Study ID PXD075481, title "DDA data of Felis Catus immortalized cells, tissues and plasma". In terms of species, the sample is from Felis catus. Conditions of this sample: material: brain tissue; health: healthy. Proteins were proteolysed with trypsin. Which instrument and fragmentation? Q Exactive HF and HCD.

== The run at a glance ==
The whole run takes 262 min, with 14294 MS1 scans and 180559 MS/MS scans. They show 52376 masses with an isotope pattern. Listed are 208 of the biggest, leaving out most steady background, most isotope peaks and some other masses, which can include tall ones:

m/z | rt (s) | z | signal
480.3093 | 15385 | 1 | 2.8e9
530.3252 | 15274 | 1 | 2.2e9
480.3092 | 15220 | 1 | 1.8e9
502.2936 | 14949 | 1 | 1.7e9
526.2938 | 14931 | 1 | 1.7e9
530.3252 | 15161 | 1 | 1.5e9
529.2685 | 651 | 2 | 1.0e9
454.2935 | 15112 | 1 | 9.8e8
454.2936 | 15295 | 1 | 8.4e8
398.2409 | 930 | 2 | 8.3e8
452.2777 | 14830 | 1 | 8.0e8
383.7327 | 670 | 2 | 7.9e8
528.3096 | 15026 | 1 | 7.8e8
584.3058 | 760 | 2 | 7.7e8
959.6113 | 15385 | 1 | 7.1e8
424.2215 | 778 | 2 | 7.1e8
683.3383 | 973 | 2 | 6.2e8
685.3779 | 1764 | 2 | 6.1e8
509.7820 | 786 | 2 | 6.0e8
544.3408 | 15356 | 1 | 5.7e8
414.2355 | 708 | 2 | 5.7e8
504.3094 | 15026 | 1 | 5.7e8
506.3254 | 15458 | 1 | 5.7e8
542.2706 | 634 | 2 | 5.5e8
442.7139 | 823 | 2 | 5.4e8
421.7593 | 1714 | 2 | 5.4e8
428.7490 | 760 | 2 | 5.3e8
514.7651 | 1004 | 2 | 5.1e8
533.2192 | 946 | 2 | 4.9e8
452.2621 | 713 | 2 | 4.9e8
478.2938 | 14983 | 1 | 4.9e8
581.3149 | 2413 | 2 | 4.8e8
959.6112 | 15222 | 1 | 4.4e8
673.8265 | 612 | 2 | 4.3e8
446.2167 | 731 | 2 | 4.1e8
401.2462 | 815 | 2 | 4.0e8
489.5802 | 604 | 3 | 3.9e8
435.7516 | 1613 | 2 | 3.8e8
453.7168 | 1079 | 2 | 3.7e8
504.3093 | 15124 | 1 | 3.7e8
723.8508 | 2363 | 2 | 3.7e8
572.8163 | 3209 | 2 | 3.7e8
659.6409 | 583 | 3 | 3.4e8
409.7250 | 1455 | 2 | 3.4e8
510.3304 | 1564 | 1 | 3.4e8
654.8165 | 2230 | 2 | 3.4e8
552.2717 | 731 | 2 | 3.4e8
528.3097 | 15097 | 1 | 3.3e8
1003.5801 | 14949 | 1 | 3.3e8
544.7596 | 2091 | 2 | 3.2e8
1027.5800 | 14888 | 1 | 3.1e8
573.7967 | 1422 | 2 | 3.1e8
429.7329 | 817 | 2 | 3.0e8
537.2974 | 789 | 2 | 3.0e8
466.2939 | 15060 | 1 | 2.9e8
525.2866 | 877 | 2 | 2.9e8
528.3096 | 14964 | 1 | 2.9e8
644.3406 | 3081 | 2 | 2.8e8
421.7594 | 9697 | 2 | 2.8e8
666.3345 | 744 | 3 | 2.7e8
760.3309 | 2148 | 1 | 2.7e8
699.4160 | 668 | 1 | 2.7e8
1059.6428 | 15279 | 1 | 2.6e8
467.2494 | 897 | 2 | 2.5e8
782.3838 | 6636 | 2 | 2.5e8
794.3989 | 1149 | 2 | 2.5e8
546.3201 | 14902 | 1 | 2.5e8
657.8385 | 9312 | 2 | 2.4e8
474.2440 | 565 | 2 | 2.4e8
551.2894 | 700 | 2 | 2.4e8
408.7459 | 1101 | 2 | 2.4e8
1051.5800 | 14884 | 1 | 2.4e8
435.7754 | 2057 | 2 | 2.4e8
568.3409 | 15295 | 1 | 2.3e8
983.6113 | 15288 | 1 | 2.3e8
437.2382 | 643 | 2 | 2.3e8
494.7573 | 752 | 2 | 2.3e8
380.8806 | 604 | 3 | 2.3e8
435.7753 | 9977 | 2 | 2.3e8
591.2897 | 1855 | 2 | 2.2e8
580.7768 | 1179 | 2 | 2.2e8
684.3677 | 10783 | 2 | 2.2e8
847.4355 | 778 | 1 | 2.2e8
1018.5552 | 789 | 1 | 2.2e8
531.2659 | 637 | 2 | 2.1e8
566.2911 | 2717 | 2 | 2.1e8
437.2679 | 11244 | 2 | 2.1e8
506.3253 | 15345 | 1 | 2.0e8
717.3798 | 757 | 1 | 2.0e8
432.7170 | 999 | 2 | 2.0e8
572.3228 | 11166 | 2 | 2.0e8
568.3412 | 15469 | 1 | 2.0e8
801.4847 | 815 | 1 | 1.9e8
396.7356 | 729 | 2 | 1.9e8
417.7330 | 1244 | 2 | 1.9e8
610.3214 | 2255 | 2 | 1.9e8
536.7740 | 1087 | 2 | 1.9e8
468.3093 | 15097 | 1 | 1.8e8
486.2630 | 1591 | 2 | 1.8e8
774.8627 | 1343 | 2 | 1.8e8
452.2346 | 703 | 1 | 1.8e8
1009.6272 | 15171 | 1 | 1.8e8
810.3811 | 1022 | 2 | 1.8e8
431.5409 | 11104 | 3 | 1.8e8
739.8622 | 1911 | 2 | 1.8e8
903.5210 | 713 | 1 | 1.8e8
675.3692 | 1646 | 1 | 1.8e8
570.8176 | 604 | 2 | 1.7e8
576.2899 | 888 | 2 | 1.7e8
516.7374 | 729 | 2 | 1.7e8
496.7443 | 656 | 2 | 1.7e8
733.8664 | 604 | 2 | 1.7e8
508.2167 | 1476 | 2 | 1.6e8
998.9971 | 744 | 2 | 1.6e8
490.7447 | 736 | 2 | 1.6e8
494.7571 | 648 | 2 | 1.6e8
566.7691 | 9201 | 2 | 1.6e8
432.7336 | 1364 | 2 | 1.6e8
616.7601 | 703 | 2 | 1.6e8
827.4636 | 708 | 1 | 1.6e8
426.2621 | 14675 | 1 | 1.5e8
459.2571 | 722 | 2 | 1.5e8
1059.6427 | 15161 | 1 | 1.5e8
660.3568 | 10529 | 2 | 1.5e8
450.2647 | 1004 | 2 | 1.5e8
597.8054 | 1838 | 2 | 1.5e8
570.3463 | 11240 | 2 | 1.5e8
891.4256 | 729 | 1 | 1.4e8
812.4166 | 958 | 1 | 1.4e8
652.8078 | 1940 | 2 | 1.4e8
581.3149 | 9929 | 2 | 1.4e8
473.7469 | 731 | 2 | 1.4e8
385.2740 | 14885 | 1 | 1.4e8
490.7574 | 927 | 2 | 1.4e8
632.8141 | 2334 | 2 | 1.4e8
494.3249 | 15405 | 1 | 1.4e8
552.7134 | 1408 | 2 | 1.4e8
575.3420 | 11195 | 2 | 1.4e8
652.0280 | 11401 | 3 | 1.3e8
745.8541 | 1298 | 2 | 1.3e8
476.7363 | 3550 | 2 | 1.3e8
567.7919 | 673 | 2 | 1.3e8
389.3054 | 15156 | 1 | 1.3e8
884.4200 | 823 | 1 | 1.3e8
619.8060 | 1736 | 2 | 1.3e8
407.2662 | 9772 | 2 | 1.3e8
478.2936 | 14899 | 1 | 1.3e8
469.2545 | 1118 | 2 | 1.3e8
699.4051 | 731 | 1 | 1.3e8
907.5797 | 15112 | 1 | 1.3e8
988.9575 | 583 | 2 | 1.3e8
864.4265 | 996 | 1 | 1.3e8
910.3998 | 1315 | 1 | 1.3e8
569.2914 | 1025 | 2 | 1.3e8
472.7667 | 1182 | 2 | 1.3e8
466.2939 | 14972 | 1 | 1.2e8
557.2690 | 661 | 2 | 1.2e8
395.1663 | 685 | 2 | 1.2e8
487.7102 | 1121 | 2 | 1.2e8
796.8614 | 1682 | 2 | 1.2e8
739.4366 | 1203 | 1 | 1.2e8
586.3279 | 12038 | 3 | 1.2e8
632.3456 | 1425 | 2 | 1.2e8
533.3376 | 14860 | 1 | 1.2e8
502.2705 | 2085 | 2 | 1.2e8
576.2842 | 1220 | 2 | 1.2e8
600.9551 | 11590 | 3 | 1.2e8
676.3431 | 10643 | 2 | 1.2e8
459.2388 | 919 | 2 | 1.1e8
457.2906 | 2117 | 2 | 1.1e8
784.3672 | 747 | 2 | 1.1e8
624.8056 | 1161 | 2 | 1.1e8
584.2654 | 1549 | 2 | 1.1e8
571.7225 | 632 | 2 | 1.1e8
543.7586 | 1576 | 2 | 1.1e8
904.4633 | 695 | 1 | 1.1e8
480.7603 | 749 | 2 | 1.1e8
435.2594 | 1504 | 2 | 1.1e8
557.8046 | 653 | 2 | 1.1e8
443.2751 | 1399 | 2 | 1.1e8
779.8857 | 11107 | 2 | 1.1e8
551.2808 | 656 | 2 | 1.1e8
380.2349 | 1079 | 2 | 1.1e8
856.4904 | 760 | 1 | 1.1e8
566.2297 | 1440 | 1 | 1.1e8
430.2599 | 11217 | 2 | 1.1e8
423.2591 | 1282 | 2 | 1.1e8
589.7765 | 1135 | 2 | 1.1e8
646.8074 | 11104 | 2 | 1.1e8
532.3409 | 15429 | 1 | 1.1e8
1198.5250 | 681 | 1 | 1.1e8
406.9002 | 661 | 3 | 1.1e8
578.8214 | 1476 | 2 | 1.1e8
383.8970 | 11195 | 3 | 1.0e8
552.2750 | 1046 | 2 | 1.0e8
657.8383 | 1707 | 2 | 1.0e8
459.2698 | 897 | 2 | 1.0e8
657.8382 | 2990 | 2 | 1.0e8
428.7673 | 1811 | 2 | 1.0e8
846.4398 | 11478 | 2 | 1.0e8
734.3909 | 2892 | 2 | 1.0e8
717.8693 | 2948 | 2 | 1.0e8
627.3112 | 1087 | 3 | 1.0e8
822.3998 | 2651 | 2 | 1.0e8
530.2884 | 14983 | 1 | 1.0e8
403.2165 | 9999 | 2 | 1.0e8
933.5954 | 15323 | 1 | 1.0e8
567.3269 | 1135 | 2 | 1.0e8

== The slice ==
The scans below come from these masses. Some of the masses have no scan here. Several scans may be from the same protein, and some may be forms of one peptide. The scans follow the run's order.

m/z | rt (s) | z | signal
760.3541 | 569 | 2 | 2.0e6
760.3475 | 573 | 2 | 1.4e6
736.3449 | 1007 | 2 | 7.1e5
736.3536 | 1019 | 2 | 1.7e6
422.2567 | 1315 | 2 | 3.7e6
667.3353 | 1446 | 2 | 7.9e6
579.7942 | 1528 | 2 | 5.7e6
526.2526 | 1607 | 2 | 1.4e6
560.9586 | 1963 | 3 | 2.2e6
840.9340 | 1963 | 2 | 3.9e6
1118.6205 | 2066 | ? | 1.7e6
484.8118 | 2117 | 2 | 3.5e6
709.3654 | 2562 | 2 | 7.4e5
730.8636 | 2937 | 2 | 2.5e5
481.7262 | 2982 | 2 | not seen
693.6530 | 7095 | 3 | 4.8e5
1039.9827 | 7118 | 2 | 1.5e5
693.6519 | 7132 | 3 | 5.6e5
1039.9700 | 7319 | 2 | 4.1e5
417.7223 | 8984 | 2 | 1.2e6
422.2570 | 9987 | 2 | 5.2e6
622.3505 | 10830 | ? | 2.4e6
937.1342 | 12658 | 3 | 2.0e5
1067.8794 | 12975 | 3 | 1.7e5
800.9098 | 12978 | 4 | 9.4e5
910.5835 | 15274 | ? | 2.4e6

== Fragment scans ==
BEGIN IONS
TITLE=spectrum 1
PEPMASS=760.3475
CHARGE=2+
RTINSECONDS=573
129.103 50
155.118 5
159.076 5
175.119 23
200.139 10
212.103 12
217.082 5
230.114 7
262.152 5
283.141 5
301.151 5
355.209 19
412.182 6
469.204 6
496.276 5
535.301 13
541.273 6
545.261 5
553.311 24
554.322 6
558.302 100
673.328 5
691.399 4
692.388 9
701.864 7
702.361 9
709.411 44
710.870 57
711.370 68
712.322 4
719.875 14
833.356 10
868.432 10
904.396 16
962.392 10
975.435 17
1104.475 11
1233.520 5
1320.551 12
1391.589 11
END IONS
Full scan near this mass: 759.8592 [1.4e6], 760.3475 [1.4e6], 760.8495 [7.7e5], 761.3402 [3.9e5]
Peptide candidates: {"KASEEAAC[+57.0215]DPAQSR": 0.99}
Assignments:
  175.119 y(1)
  262.152 y(2)
  558.302 y(5)
  673.328 y(6)
  833.356 y(7)
  904.396 y(8)
  975.435 y(9)
  1104.475 y(10)
  1233.520 y(11)
  1320.551 y(12)
  1391.589 y(13)
  200.139 b(2)
  545.261 b(5)
  962.392 b(9)
  541.273 y(5)-17
  412.182 internal DPAQ

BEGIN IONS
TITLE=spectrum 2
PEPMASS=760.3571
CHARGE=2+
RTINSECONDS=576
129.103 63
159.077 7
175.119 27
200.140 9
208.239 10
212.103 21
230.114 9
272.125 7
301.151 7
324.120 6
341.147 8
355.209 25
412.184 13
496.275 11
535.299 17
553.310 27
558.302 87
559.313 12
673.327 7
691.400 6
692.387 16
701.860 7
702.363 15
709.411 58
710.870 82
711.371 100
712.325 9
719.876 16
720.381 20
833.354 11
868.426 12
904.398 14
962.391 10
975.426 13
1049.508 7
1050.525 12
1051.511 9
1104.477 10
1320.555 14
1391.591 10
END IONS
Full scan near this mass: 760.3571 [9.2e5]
Same precursor as scan 1 and at about the same time. The peaks in common include that scan's y(5), y(6), y(7), y(8), y(9), y(10), y(12) and y(13).
Peptide candidates: {"KASEEAAC[+57.0215]DPAQSR": 0.90}
Assignments:
  175.119 y(1)
  558.302 y(5)
  673.327 y(6)
  833.354 y(7)
  904.398 y(8)
  975.426 y(9)
  1104.477 y(10)
  1320.555 y(12)
  1391.591 y(13)
  200.140 b(2)
  962.391 b(9)
  272.125 internal EAA
  412.184 internal DPAQ

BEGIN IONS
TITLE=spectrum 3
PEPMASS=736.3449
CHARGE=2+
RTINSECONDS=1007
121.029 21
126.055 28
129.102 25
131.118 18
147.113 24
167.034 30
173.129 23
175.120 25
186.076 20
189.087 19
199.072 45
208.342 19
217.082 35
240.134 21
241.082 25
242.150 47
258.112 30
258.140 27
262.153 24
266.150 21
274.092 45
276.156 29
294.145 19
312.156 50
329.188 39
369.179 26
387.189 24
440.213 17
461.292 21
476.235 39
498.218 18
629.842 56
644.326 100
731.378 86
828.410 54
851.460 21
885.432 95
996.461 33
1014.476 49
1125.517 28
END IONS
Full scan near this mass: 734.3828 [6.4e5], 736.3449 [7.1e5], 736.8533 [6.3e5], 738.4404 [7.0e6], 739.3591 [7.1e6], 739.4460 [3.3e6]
Peptide candidates: {"ESLQEGPSPAAEEK": 0.99}
Assignments:
  147.113 y(1)
  276.156 y(2)
  476.235 y(4)
  644.326 y(6)
  828.410 y(8)
  885.432 y(9)
  1014.476 y(10)
  217.082 b(2)
  996.461 b(10)
  129.102 y(1)-18
  387.189 y(3)-18
  1125.517 y(11)-17
  199.072 b(2)-18
  312.156 b(3)-18
  440.213 b(4)-18
  189.087 a(2)
  240.134 internal PAA
  242.150 internal LQ
  369.179 internal PAAE
  498.218 internal PAAEE

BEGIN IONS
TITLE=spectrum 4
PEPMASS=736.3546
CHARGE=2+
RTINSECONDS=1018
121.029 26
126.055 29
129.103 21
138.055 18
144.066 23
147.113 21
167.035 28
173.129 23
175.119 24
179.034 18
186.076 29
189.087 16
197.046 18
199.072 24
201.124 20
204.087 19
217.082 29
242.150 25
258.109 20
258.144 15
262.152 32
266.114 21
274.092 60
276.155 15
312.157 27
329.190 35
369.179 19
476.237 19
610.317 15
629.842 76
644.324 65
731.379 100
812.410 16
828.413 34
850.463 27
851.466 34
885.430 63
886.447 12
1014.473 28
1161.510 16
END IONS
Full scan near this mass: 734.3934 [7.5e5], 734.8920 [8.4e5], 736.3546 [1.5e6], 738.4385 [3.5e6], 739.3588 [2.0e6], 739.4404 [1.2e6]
Same precursor as scan 3 and at about the same time. Shared peaks include that scan's b(2), y(1), y(2), y(4), y(6), y(8), y(9) and y(10).
Peptide candidates: {"ESLQEGPSPAAEEK": 0.99}
Assignments:
  147.113 y(1)
  276.155 y(2)
  476.237 y(4)
  644.324 y(6)
  828.413 y(8)
  885.430 y(9)
  1014.473 y(10)
  217.082 b(2)
  129.103 y(1)-18
  258.144 y(2)-18
  199.072 b(2)-18
  312.157 b(3)-18
  189.087 a(2)
  369.179 internal PAAE

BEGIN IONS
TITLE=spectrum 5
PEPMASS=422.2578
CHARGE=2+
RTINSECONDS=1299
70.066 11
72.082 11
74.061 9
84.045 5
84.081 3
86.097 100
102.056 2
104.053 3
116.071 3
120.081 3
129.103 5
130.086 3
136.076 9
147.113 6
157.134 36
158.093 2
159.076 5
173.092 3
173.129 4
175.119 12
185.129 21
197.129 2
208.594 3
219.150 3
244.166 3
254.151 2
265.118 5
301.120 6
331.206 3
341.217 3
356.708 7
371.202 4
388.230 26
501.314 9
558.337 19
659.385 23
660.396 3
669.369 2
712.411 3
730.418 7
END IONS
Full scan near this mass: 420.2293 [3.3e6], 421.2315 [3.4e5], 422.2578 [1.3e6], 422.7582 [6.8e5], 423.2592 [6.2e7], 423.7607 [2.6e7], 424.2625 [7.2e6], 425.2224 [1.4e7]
Peptide candidates: {"LATGLGGVR": 0.99}
Assignments:
  175.119 y(1)
  331.206 y(3)
  388.230 y(4)
  501.314 y(5)
  558.337 y(6)
  659.385 y(7)
  730.418 y(8)
  185.129 b(2)
  158.093 y(1)-17
  371.202 y(4)-17
  712.411 y(8)-18
  356.708 y(8)-18^2
  157.134 a(2)
  159.076 internal TG
  173.092 internal AT
  72.082 imm. V
  74.061 imm. T
  86.097 imm. L/I

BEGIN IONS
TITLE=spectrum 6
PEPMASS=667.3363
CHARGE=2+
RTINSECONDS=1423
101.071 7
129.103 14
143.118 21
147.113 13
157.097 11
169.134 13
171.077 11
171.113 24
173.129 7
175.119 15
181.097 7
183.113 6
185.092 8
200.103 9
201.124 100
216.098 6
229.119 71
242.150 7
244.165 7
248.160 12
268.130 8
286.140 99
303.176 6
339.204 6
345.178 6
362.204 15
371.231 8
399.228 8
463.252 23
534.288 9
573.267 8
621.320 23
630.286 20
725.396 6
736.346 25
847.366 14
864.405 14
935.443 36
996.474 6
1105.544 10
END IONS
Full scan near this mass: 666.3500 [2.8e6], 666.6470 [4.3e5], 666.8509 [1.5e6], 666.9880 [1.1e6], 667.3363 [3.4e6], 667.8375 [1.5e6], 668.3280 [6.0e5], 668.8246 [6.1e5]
Peptide candidates: {"DLGLAQDSATNTK": 0.99}
Assignments:
  147.113 y(1)
  248.160 y(2)
  362.204 y(3)
  463.252 y(4)
  534.288 y(5)
  621.320 y(6)
  736.346 y(7)
  864.405 y(8)
  935.443 y(9)
  1105.544 y(11)
  229.119 b(2)
  286.140 b(3)
  399.228 b(4)
  129.103 y(1)-18
  345.178 y(3)-17
  268.130 b(3)-18
  201.124 a(2)
  371.231 a(4)
  143.118 internal LG-28
  171.113 internal LG
  200.103 internal AQ
  216.098 internal TN
  242.150 internal GLA
  101.071 imm. Q

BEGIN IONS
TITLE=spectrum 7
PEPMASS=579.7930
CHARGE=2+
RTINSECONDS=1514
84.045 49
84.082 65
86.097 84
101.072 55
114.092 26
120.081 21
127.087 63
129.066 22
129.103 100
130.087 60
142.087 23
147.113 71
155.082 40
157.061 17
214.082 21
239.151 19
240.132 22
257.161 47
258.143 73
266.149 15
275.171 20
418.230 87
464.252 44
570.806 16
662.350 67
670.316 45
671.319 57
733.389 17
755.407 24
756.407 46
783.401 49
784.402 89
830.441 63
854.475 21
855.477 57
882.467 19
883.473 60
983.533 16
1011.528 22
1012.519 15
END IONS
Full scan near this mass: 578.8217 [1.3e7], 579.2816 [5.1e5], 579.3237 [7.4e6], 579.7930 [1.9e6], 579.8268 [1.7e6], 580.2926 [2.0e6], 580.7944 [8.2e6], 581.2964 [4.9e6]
Peptide candidates: {"SSGPPAPFPSSK": 0.99}
Assignments:
  147.113 y(1)
  418.230 y(4)
  662.350 y(6)
  733.389 y(7)
  830.441 y(8)
  464.252 y(9)^2
  129.103 y(1)-18
  130.087 y(1)-17
  157.061 b(2)-18
  214.082 b(3)-18
  266.149 internal PPA
  84.082 imm. K-17
  120.081 imm. F

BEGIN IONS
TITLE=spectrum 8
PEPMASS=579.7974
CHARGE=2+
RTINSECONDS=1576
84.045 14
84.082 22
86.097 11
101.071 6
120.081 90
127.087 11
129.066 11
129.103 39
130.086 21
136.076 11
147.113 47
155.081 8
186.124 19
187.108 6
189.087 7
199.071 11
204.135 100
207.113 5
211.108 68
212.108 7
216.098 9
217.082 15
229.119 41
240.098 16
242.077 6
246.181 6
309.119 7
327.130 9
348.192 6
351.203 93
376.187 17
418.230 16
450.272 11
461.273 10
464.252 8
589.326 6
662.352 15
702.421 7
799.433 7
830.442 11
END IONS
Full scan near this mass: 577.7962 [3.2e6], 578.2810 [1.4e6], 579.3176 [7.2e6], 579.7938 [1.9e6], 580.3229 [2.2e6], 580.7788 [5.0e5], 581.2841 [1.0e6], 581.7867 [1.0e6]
Same precursor as scan 7. Recurring here: that scan's y(1), y(4), y(6), y(8) and y(9)^2.
Peptide candidates: {"SSGPPAPFPSSK": 0.90}
Assignments:
  147.113 y(1)
  418.230 y(4)
  662.352 y(6)
  830.442 y(8)
  464.252 y(9)^2
  129.103 y(1)-18
  130.086 y(1)-17
  84.082 imm. K-17
  120.081 imm. F

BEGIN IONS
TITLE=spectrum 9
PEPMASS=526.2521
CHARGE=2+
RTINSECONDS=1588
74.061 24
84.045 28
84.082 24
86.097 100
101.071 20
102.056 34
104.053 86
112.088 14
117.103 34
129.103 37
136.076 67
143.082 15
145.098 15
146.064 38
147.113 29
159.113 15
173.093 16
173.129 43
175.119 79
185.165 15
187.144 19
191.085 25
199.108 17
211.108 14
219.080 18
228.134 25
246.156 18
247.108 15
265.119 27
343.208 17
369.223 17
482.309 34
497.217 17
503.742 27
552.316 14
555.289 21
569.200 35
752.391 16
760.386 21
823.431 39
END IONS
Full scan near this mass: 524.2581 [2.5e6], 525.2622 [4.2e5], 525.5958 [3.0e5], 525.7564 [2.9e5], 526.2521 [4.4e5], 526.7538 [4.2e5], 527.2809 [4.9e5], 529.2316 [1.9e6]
Peptide candidates: {"MSMAQLNEK": 0.90}
Assignments:
  147.113 y(1)
  219.080 b(2)
  129.103 y(1)-18
  191.085 a(2)
  84.045 imm. E-18
  84.082 imm. K-17
  86.097 imm. L/I
  101.071 imm. Q
  102.056 imm. E
  104.053 imm. M

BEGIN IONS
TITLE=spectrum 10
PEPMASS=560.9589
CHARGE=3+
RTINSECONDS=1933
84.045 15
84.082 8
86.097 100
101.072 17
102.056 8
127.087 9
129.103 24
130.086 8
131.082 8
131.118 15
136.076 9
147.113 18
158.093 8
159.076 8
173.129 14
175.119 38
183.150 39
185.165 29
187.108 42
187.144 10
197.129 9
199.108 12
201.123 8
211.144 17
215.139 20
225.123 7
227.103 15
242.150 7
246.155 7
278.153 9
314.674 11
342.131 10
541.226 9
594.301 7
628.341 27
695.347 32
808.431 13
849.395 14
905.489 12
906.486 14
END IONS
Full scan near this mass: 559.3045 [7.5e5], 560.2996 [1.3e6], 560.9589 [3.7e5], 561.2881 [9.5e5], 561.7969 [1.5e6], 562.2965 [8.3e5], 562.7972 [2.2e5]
Peptide candidates: {"VIPEDGAAAQTPEQVR": 0.60}
Assignments:
  175.119 y(1)
  628.341 y(5)
  314.674 y(5)^2
  158.093 y(1)-17
  185.165 a(2)
  342.131 internal PED
  541.226 internal PEDGAA
  84.045 imm. E-18
  86.097 imm. L/I
  101.072 imm. Q
  102.056 imm. E

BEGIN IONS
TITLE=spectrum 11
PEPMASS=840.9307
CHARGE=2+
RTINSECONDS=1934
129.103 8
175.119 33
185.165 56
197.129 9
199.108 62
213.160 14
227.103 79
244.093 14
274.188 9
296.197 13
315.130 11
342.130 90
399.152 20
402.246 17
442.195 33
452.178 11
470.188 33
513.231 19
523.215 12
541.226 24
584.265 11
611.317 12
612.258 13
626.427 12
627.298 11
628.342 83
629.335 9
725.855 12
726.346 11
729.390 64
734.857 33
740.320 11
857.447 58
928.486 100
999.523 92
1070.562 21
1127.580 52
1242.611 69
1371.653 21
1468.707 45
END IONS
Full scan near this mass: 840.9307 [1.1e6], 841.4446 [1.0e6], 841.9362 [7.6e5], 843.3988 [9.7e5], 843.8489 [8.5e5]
Peptide candidates: {"VIPEDGAAAQTPEQVR": 0.99}
Assignments:
  175.119 y(1)
  274.188 y(2)
  402.246 y(3)
  628.342 y(5)
  729.390 y(6)
  857.447 y(7)
  928.486 y(8)
  999.523 y(9)
  1070.562 y(10)
  1127.580 y(11)
  1242.611 y(12)
  1371.653 y(13)
  1468.707 y(14)
  734.857 y(14)^2
  213.160 b(2)
  611.317 y(5)-17
  725.855 y(14)-18^2
  726.346 y(14)-17^2
  185.165 a(2)
  199.108 internal TP
  227.103 internal PE
  244.093 internal DGA
  315.130 internal DGAA
  342.130 internal PED
  399.152 internal PEDG
  470.188 internal PEDGA
  541.226 internal PEDGAA

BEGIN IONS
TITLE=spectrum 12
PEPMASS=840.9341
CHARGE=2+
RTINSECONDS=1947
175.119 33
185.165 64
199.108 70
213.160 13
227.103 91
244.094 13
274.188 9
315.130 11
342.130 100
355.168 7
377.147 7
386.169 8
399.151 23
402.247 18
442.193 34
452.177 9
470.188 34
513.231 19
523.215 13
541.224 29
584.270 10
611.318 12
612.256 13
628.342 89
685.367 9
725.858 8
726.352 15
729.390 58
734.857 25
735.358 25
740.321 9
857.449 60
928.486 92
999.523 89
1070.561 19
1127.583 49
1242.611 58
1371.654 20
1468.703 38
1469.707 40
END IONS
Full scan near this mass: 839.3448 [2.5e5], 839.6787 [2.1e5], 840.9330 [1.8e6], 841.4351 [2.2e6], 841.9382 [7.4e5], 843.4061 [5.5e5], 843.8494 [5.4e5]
The same precursor as scan 11 and at about the same time. Recurring here: that scan's y(8), y(9), y(10), y(11), y(12), y(13), y(14) and y(14)^2.
Peptide candidates: {"VIPEDGAAAQTPEQVR": 0.99}
Assignments:
  175.119 y(1)
  274.188 y(2)
  402.247 y(3)
  628.342 y(5)
  729.390 y(6)
  857.449 y(7)
  928.486 y(8)
  999.523 y(9)
  1070.561 y(10)
  1127.583 y(11)
  1242.611 y(12)
  1371.654 y(13)
  1468.703 y(14)
  734.857 y(14)^2
  213.160 b(2)
  611.318 y(5)-17
  185.165 a(2)
  199.108 internal TP
  227.103 internal PE
  244.094 internal DGA
  315.130 internal DGAA
  342.130 internal PED
  399.151 internal PEDG
  470.188 internal PEDGA
  541.224 internal PEDGAA
  735.358 y(14)^2 iso1
  1469.707 y(14) iso1

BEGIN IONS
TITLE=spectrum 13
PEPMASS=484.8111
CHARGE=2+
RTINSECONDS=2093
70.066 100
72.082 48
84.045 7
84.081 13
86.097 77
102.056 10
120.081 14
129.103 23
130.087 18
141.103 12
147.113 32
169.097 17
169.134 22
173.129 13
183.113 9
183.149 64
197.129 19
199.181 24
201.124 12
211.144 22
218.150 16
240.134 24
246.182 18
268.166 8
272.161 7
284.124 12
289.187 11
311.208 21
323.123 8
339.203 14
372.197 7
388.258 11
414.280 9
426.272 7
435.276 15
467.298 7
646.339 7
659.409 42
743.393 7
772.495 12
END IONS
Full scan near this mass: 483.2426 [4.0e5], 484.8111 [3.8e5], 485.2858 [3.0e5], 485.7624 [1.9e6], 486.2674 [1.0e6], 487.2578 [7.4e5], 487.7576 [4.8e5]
Peptide candidates: {"VPITAVVAAK": 0.99}
Assignments:
  147.113 y(1)
  218.150 y(2)
  289.187 y(3)
  388.258 y(4)
  659.409 y(7)
  772.495 y(8)
  435.276 y(9)^2
  197.129 b(2)
  129.103 y(1)-18
  130.087 y(1)-17
  201.124 y(2)-17
  272.161 y(3)-17
  426.272 y(9)-18^2
  169.134 a(2)
  183.149 internal PI-28
  211.144 internal PI
  70.066 imm. P
  72.082 imm. V
  84.081 imm. K-17
  86.097 imm. L/I

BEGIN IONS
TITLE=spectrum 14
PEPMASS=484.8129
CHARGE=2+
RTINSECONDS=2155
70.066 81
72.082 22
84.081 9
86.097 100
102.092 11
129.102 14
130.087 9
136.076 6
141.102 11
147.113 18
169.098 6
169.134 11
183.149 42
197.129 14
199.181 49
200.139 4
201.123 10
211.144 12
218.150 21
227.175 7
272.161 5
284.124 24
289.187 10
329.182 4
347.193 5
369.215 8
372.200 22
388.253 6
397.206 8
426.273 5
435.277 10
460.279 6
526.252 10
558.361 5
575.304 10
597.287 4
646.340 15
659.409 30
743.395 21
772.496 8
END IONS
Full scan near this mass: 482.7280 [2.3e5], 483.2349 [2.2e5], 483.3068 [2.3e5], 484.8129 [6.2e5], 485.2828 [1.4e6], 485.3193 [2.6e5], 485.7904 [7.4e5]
Same precursor as scan 13. The peaks in common include scan 13's b(2), y(1), y(2), y(3), y(4), y(7), y(8) and y(9)^2.
Peptide candidates: {"VPITAVVAAK": 0.99}
Assignments:
  147.113 y(1)
  218.150 y(2)
  289.187 y(3)
  388.253 y(4)
  558.361 y(6)
  659.409 y(7)
  772.496 y(8)
  435.277 y(9)^2
  197.129 b(2)
  129.102 y(1)-18
  130.087 y(1)-17
  200.139 y(2)-18
  201.123 y(2)-17
  272.161 y(3)-17
  426.273 y(9)-18^2
  169.134 a(2)
  183.149 internal PI-28
  211.144 internal PI
  70.066 imm. P
  72.082 imm. V
  84.081 imm. K-17
  86.097 imm. L/I

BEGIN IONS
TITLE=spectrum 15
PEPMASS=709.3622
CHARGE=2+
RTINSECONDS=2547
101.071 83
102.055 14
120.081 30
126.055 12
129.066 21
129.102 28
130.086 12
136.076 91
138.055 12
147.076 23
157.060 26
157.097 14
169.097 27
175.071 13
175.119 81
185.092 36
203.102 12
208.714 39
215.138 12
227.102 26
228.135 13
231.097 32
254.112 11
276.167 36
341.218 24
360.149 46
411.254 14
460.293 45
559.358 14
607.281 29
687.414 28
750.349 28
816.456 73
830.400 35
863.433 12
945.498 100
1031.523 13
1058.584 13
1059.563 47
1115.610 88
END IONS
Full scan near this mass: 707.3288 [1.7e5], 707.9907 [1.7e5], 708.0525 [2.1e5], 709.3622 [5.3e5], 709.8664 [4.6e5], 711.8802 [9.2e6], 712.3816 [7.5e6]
Peptide candidates: {"SSQGLEEQVAITR": 0.99}
Assignments:
  175.119 y(1)
  276.167 y(2)
  460.293 y(4)
  559.358 y(5)
  687.414 y(6)
  816.456 y(7)
  945.498 y(8)
  1058.584 y(9)
  1115.610 y(10)
  175.071 b(2)
  360.149 b(4)
  157.060 b(2)-18
  147.076 a(2)
  215.138 internal IT
  228.135 internal QV
  101.071 imm. Q
  102.055 imm. E

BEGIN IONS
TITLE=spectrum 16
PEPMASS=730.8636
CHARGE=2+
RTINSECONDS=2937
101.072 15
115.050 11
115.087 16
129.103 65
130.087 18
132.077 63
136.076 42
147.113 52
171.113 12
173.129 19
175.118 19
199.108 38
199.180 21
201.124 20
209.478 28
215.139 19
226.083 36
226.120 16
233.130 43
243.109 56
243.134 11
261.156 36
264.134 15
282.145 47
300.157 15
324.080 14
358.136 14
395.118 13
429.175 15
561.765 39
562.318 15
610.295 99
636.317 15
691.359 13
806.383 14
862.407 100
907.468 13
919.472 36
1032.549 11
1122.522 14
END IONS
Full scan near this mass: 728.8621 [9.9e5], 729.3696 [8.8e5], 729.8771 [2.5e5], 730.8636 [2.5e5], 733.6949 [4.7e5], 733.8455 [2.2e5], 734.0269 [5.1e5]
Peptide candidates: {"NQDALLDESTLNK": 0.99}
Assignments:
  147.113 y(1)
  261.156 y(2)
  562.318 y(5)
  691.359 y(6)
  806.383 y(7)
  919.472 y(8)
  1032.549 y(9)
  243.109 b(2)
  358.136 b(3)
  429.175 b(4)
  129.103 y(1)-18
  130.087 y(1)-17
  226.083 b(2)-17
  300.157 internal DAL
  101.072 imm. Q

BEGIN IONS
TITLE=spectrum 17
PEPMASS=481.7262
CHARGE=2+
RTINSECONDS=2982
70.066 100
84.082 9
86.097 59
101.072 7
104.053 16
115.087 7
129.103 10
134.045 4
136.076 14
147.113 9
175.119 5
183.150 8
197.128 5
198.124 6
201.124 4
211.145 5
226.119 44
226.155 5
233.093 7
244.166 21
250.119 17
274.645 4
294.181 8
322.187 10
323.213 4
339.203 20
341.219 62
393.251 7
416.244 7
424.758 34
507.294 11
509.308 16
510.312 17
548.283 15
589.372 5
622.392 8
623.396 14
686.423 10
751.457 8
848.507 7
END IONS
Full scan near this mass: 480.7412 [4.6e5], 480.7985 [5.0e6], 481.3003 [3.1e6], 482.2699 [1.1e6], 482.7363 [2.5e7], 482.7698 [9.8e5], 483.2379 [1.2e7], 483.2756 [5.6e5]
Peptide candidates: {"[-17.0265]-QAMTPEFR": 0.90}
Assignments:
  175.119 y(1)
  322.187 y(2)
  548.283 y(4)
  274.645 y(4)^2
  70.066 imm. P
  101.072 imm. Q
  104.053 imm. M
Probable co-eluting peptide: IPQLPAPPK (2+, m/z 480.80): y(1) 147.113, b(2) 211.145, y(2) 244.166, b(3) 339.203, y(3) 341.219, y(5) 509.308, y(6) 622.392

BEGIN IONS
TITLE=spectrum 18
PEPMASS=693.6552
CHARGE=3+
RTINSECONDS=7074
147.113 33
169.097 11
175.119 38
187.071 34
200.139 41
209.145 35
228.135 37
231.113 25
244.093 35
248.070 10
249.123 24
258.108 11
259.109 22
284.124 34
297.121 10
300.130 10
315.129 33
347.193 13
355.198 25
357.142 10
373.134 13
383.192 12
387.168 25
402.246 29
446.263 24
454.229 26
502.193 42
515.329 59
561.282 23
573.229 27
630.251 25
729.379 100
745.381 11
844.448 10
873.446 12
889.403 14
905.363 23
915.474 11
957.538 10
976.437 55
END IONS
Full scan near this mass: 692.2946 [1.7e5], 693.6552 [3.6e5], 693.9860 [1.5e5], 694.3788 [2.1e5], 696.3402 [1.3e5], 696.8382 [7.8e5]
Peptide candidates: {"EFQDAGEQVVSC[+57.0215]PADVAEK": 0.90}
Assignments:
  147.113 y(1)
  347.193 y(3)
  446.263 y(4)
  561.282 y(5)
  729.379 y(7)
  889.403 y(8)
  976.437 y(9)
  905.363 b(8)
  259.109 b(2)-18
  387.168 b(3)-18
  502.193 b(4)-18
  573.229 b(5)-18
  630.251 b(6)-18
  249.123 a(2)
  169.097 internal PA
  187.071 internal DA
  200.139 internal QV-28
  228.135 internal QV
  244.093 internal QD
  248.070 internal SC[+57.0215]
  258.108 internal EQ
  284.124 internal PAD
  315.129 internal QDA
  373.134 internal DAGE
  383.192 internal PADV
  454.229 internal PADVA

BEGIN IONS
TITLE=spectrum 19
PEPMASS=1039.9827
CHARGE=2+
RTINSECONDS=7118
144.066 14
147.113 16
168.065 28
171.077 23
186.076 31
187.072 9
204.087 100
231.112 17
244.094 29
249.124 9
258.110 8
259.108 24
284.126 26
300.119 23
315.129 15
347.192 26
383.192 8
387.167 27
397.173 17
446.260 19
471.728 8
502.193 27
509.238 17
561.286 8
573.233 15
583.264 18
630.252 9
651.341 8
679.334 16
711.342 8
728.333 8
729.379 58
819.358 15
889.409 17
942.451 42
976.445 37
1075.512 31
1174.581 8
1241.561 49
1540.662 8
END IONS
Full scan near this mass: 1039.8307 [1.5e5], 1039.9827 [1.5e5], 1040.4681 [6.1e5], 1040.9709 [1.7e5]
The same neutral mass as scan 18, in a different charge state. The peaks in common include that scan's y(1), y(3), y(4), y(5), y(7), y(8) and y(9).
Peptide candidates: {"EFQDAGEQVVSC[+57.0215]PADVAEK": 0.99}
Assignments:
  147.113 y(1)
  347.192 y(3)
  446.260 y(4)
  561.286 y(5)
  729.379 y(7)
  889.409 y(8)
  976.445 y(9)
  1075.512 y(10)
  1174.581 y(11)
  259.108 b(2)-18
  387.167 b(3)-18
  502.193 b(4)-18
  573.233 b(5)-18
  630.252 b(6)-18
  249.124 a(2)
  244.094 internal DAG
  258.110 internal AGE
  284.126 internal PAD
  315.129 internal QDA
  383.192 internal PADV

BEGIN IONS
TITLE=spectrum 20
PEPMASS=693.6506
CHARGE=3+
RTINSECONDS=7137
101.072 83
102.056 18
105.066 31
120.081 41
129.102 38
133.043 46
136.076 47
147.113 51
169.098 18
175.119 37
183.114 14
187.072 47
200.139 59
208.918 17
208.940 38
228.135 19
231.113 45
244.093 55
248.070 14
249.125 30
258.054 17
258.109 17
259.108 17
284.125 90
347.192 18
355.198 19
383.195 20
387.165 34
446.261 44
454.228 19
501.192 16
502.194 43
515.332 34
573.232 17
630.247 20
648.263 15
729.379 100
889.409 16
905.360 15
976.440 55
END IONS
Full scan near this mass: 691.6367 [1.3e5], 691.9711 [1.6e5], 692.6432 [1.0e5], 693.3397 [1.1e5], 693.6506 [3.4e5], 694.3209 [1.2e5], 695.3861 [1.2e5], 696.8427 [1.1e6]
The same precursor as scan 18. Shared peaks include scan 18's b(8), y(1), y(3), y(4), y(7), y(8) and y(9).
Peptide candidates: {"EFQDAGEQVVSC[+57.0215]PADVAEK": 0.90}
Assignments:
  147.113 y(1)
  347.192 y(3)
  446.261 y(4)
  729.379 y(7)
  889.409 y(8)
  976.440 y(9)
  648.263 b(6)
  905.360 b(8)
  129.102 y(1)-18
  259.108 b(2)-18
  387.165 b(3)-18
  502.194 b(4)-18
  573.232 b(5)-18
  630.247 b(6)-18
  102.056 a(1)
  249.125 a(2)
  244.093 internal DAG
  258.109 internal AGE
  284.125 internal PAD
  383.195 internal PADV
  454.228 internal PADVA
  101.072 imm. Q
  120.081 imm. F
  133.043 imm. C(cam)

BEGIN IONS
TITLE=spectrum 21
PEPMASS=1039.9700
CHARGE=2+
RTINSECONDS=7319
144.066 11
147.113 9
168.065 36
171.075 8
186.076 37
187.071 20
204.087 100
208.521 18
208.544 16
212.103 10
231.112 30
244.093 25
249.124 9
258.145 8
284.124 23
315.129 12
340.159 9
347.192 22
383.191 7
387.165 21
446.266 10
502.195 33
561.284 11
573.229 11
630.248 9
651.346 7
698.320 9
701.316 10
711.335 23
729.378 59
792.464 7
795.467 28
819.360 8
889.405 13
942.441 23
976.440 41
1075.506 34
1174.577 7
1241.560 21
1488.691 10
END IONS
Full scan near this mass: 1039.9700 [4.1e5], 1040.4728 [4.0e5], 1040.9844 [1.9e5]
The same neutral mass as scan 20, at another charge, but 3 min later. Shared peaks include scan 20's y(1), y(3), y(7), y(8) and y(9).
Peptide candidates: {"EFQDAGEQVVSC[+57.0215]PADVAEK": 0.99}
Assignments:
  147.113 y(1)
  347.192 y(3)
  561.284 y(5)
  729.378 y(7)
  889.405 y(8)
  976.440 y(9)
  1075.506 y(10)
  1174.577 y(11)
  1488.691 y(14)
  258.145 y(2)-18
  387.165 b(3)-18
  502.195 b(4)-18
  573.229 b(5)-18
  630.248 b(6)-18
  249.124 a(2)
  244.093 internal DAG
  284.124 internal PAD
  315.129 internal QDA
  383.191 internal PADV

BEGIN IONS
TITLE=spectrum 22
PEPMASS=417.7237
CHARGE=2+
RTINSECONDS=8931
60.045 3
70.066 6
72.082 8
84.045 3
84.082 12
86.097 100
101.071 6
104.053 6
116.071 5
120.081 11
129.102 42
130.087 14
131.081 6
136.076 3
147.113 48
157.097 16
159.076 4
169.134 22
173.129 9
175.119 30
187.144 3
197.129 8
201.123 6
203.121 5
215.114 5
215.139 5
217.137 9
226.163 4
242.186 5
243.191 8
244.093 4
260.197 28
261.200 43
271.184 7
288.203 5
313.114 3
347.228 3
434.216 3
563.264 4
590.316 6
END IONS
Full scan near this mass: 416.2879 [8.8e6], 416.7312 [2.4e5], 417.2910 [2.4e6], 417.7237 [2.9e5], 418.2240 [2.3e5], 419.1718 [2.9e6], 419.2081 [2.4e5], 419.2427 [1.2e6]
Peptide candidates: {"LMDQSLK": 0.90}
Assignments:
  147.113 y(1)
  260.197 y(2)
  347.228 y(3)
  590.316 y(5)
  129.102 y(1)-18
  130.087 y(1)-17
  242.186 y(2)-18
  217.137 a(2)
  173.129 internal SL-28
  201.123 internal SL
  244.093 internal DQ
  60.045 imm. S
  84.045 imm. Q-17
  84.082 imm. K-17
  86.097 imm. L/I
  101.071 imm. Q
  104.053 imm. M

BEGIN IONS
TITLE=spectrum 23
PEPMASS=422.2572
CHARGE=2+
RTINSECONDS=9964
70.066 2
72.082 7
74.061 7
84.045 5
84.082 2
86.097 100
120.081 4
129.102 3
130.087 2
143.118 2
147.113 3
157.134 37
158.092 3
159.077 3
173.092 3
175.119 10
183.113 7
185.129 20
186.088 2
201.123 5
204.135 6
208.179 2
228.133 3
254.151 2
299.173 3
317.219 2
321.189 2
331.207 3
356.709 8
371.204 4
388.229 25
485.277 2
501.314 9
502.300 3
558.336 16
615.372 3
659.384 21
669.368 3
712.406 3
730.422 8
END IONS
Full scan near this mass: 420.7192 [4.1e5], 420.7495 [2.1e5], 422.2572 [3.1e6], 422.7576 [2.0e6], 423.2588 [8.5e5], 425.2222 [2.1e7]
Same precursor as scan 5, but 144 min later. Shared peaks include scan 5's b(2), y(1), y(3), y(4), y(5), y(6), y(7) and y(8).
Peptide candidates: {"LATGLGGVR": 0.99}
Assignments:
  175.119 y(1)
  331.207 y(3)
  388.229 y(4)
  501.314 y(5)
  558.336 y(6)
  659.384 y(7)
  730.422 y(8)
  185.129 b(2)
  158.092 y(1)-17
  371.204 y(4)-17
  321.189 y(7)-18^2
  712.406 y(8)-18
  356.709 y(8)-18^2
  157.134 a(2)
  159.077 internal TG
  173.092 internal AT
  228.133 internal GLG
  72.082 imm. V
  74.061 imm. T
  86.097 imm. L/I

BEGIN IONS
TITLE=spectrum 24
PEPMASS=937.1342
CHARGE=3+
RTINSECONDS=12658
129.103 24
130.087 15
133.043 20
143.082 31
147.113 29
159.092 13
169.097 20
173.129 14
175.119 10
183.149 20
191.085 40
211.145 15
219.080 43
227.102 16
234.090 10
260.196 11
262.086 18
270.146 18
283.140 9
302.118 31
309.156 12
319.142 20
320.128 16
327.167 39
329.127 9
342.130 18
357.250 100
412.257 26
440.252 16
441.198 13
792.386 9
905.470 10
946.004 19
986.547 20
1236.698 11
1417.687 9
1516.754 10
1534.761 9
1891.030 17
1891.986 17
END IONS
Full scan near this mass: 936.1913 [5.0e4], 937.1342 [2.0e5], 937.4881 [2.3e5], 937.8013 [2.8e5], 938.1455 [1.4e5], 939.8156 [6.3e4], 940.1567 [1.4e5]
Peptide candidates: {"SMTC[+57.0215]PATGIPEDVLTHIGEVASSVPLK": 0.90}
Assignments:
  147.113 y(1)
  260.196 y(2)
  357.250 y(3)
  986.547 y(10)
  1236.698 y(12)
  1891.030 y(18)
  946.004 y(18)^2
  219.080 b(2)
  320.128 b(3)
  129.103 y(1)-18
  130.087 y(1)-17
  302.118 b(3)-18
  191.085 a(2)
  169.097 internal PA
  183.149 internal IP-28
  211.145 internal IP
  227.102 internal PE
  234.090 internal TC[+57.0215]-28
  262.086 internal TC[+57.0215]
  270.146 internal PAT
  327.167 internal PATG
  329.127 internal C[+57.0215]PA
  342.130 internal PED
  440.252 internal PATGI
  441.198 internal PEDV
  133.043 imm. C(cam)

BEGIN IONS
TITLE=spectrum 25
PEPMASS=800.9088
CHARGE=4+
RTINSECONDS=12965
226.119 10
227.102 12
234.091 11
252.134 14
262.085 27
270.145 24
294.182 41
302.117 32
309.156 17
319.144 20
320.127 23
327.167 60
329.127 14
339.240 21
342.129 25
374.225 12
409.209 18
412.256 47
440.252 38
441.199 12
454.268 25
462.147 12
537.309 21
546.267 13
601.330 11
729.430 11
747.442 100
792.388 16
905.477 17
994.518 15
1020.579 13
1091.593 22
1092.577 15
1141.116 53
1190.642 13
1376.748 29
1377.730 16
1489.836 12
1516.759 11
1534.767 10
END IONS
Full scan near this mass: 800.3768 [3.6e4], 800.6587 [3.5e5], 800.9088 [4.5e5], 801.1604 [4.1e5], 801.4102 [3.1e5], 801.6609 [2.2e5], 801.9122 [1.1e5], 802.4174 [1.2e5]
Peptide candidates: {"SMTC[+57.0215]PATGIPEDVLTHIGEVASSVPLKDFK picked at isotope +1": 0.90}
Assignments:
  294.182 y(2)
  409.209 y(3)
  537.309 y(4)
  747.442 y(6)
  374.225 y(6)^2
  1020.579 y(9)
  1376.748 y(13)
  1489.836 y(14)
  1092.577 y(20)^2
  1141.116 y(21)^2
  994.518 y(28)^3
  320.127 b(3)
  729.430 y(6)-18
  302.117 b(3)-18
  462.147 b(4)-18
  227.102 internal PE
  234.091 internal TC[+57.0215]-28
  252.134 internal PAT-18
  262.085 internal TC[+57.0215]
  270.145 internal PAT
  327.167 internal PATG
  329.127 internal C[+57.0215]PA
  339.240 internal PLK
  342.129 internal PED
  440.252 internal PATGI
  441.199 internal PEDV
  454.268 internal PLKD

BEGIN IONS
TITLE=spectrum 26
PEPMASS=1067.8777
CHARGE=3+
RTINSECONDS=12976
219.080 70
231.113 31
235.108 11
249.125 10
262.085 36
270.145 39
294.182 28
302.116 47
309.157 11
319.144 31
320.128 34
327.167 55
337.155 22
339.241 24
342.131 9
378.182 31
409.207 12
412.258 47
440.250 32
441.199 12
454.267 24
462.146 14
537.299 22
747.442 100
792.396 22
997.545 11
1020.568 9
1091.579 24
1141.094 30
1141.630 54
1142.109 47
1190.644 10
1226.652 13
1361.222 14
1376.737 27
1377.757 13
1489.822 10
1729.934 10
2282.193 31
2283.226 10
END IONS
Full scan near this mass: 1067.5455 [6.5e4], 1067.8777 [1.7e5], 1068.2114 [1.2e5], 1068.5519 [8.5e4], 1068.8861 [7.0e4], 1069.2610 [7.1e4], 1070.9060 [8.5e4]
Peptide candidates: {"SMTC[+57.0215]PATGIPEDVLTHIGEVASSVPLKDFK picked at isotope +2": 0.90}
Assignments:
  294.182 y(2)
  409.207 y(3)
  537.299 y(4)
  747.442 y(6)
  1020.568 y(9)
  1376.737 y(13)
  1489.822 y(14)
  1141.094 y(21)^2
  219.080 b(2)
  320.128 b(3)
  302.116 b(3)-18
  462.146 b(4)-18
  270.145 internal PAT
  327.167 internal PATG
  339.241 internal PLK
  342.131 internal PED
  440.250 internal PATGI
  441.199 internal PEDV
  454.267 internal PLKD

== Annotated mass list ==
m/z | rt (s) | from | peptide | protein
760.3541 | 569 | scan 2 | KASEEAAC[+57.0215]DPAQSR | OGDHL
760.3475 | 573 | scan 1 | KASEEAAC[+57.0215]DPAQSR | OGDHL
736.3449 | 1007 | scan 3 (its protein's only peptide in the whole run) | ESLQEGPSPAAEEK | BCL2L13 (rests on one peptide)
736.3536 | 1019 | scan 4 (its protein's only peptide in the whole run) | ESLQEGPSPAAEEK | BCL2L13 (rests on one peptide)
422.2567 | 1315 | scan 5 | LATGLGGVR | OPCML
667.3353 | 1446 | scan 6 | DLGLAQDSATNTK | HIBADH
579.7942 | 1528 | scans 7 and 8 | SSGPPAPFPSSK | OGDHL
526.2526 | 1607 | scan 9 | MSMAQLNEK | DHX9
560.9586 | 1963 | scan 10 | VIPEDGAAAQTPEQVR (uncertain) | OGDHL, if the peptide is right
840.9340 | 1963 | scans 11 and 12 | VIPEDGAAAQTPEQVR | OGDHL
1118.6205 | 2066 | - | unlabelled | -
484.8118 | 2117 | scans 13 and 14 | VPITAVVAAK | TPP2
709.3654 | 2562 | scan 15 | SSQGLEEQVAITR | OGDHL
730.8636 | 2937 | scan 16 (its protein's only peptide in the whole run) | NQDALLDESTLNK | ZNF483 (rests on one peptide)
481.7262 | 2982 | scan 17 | [-17.0265]-QAMTPEFR | SHMT1
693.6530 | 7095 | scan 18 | EFQDAGEQVVSC[+57.0215]PADVAEK | HIBADH
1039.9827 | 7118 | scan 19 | EFQDAGEQVVSC[+57.0215]PADVAEK | HIBADH
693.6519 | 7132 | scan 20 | EFQDAGEQVVSC[+57.0215]PADVAEK | HIBADH
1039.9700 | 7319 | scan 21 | EFQDAGEQVVSC[+57.0215]PADVAEK | HIBADH
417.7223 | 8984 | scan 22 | LMDQSLK | a variant or close relative of TPM1
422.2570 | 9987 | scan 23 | LATGLGGVR | OPCML
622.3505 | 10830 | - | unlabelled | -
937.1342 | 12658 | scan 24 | SMTC[+57.0215]PATGIPEDVLTHIGEVASSVPLK | OGDHL
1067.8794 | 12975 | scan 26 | SMTC[+57.0215]PATGIPEDVLTHIGEVASSVPLKDFK picked at isotope +2 | OGDHL
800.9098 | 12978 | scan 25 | SMTC[+57.0215]PATGIPEDVLTHIGEVASSVPLKDFK picked at isotope +1 | OGDHL
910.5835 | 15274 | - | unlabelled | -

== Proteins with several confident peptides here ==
- Scans 1, 2, 7, 8, 11, 12, 15, 24, 25 and 26: 6 peptides of oxoglutarate dehydrogenase (succinyl-transferring) (OGDHL, A0ABI7WQU9). These scans cover residues 33-44, 76-89, 584-613, 866-881 and 899-911 of its 1006 residues. Scan 10 may belong here too.
- Scans 6, 18, 19, 20 and 21: 2 peptides of 3-hydroxyisobutyrate dehydrogenase (HIBADH, A0ABI7XB76). These scans cover residues 77-95 and 285-297 of its 336 residues.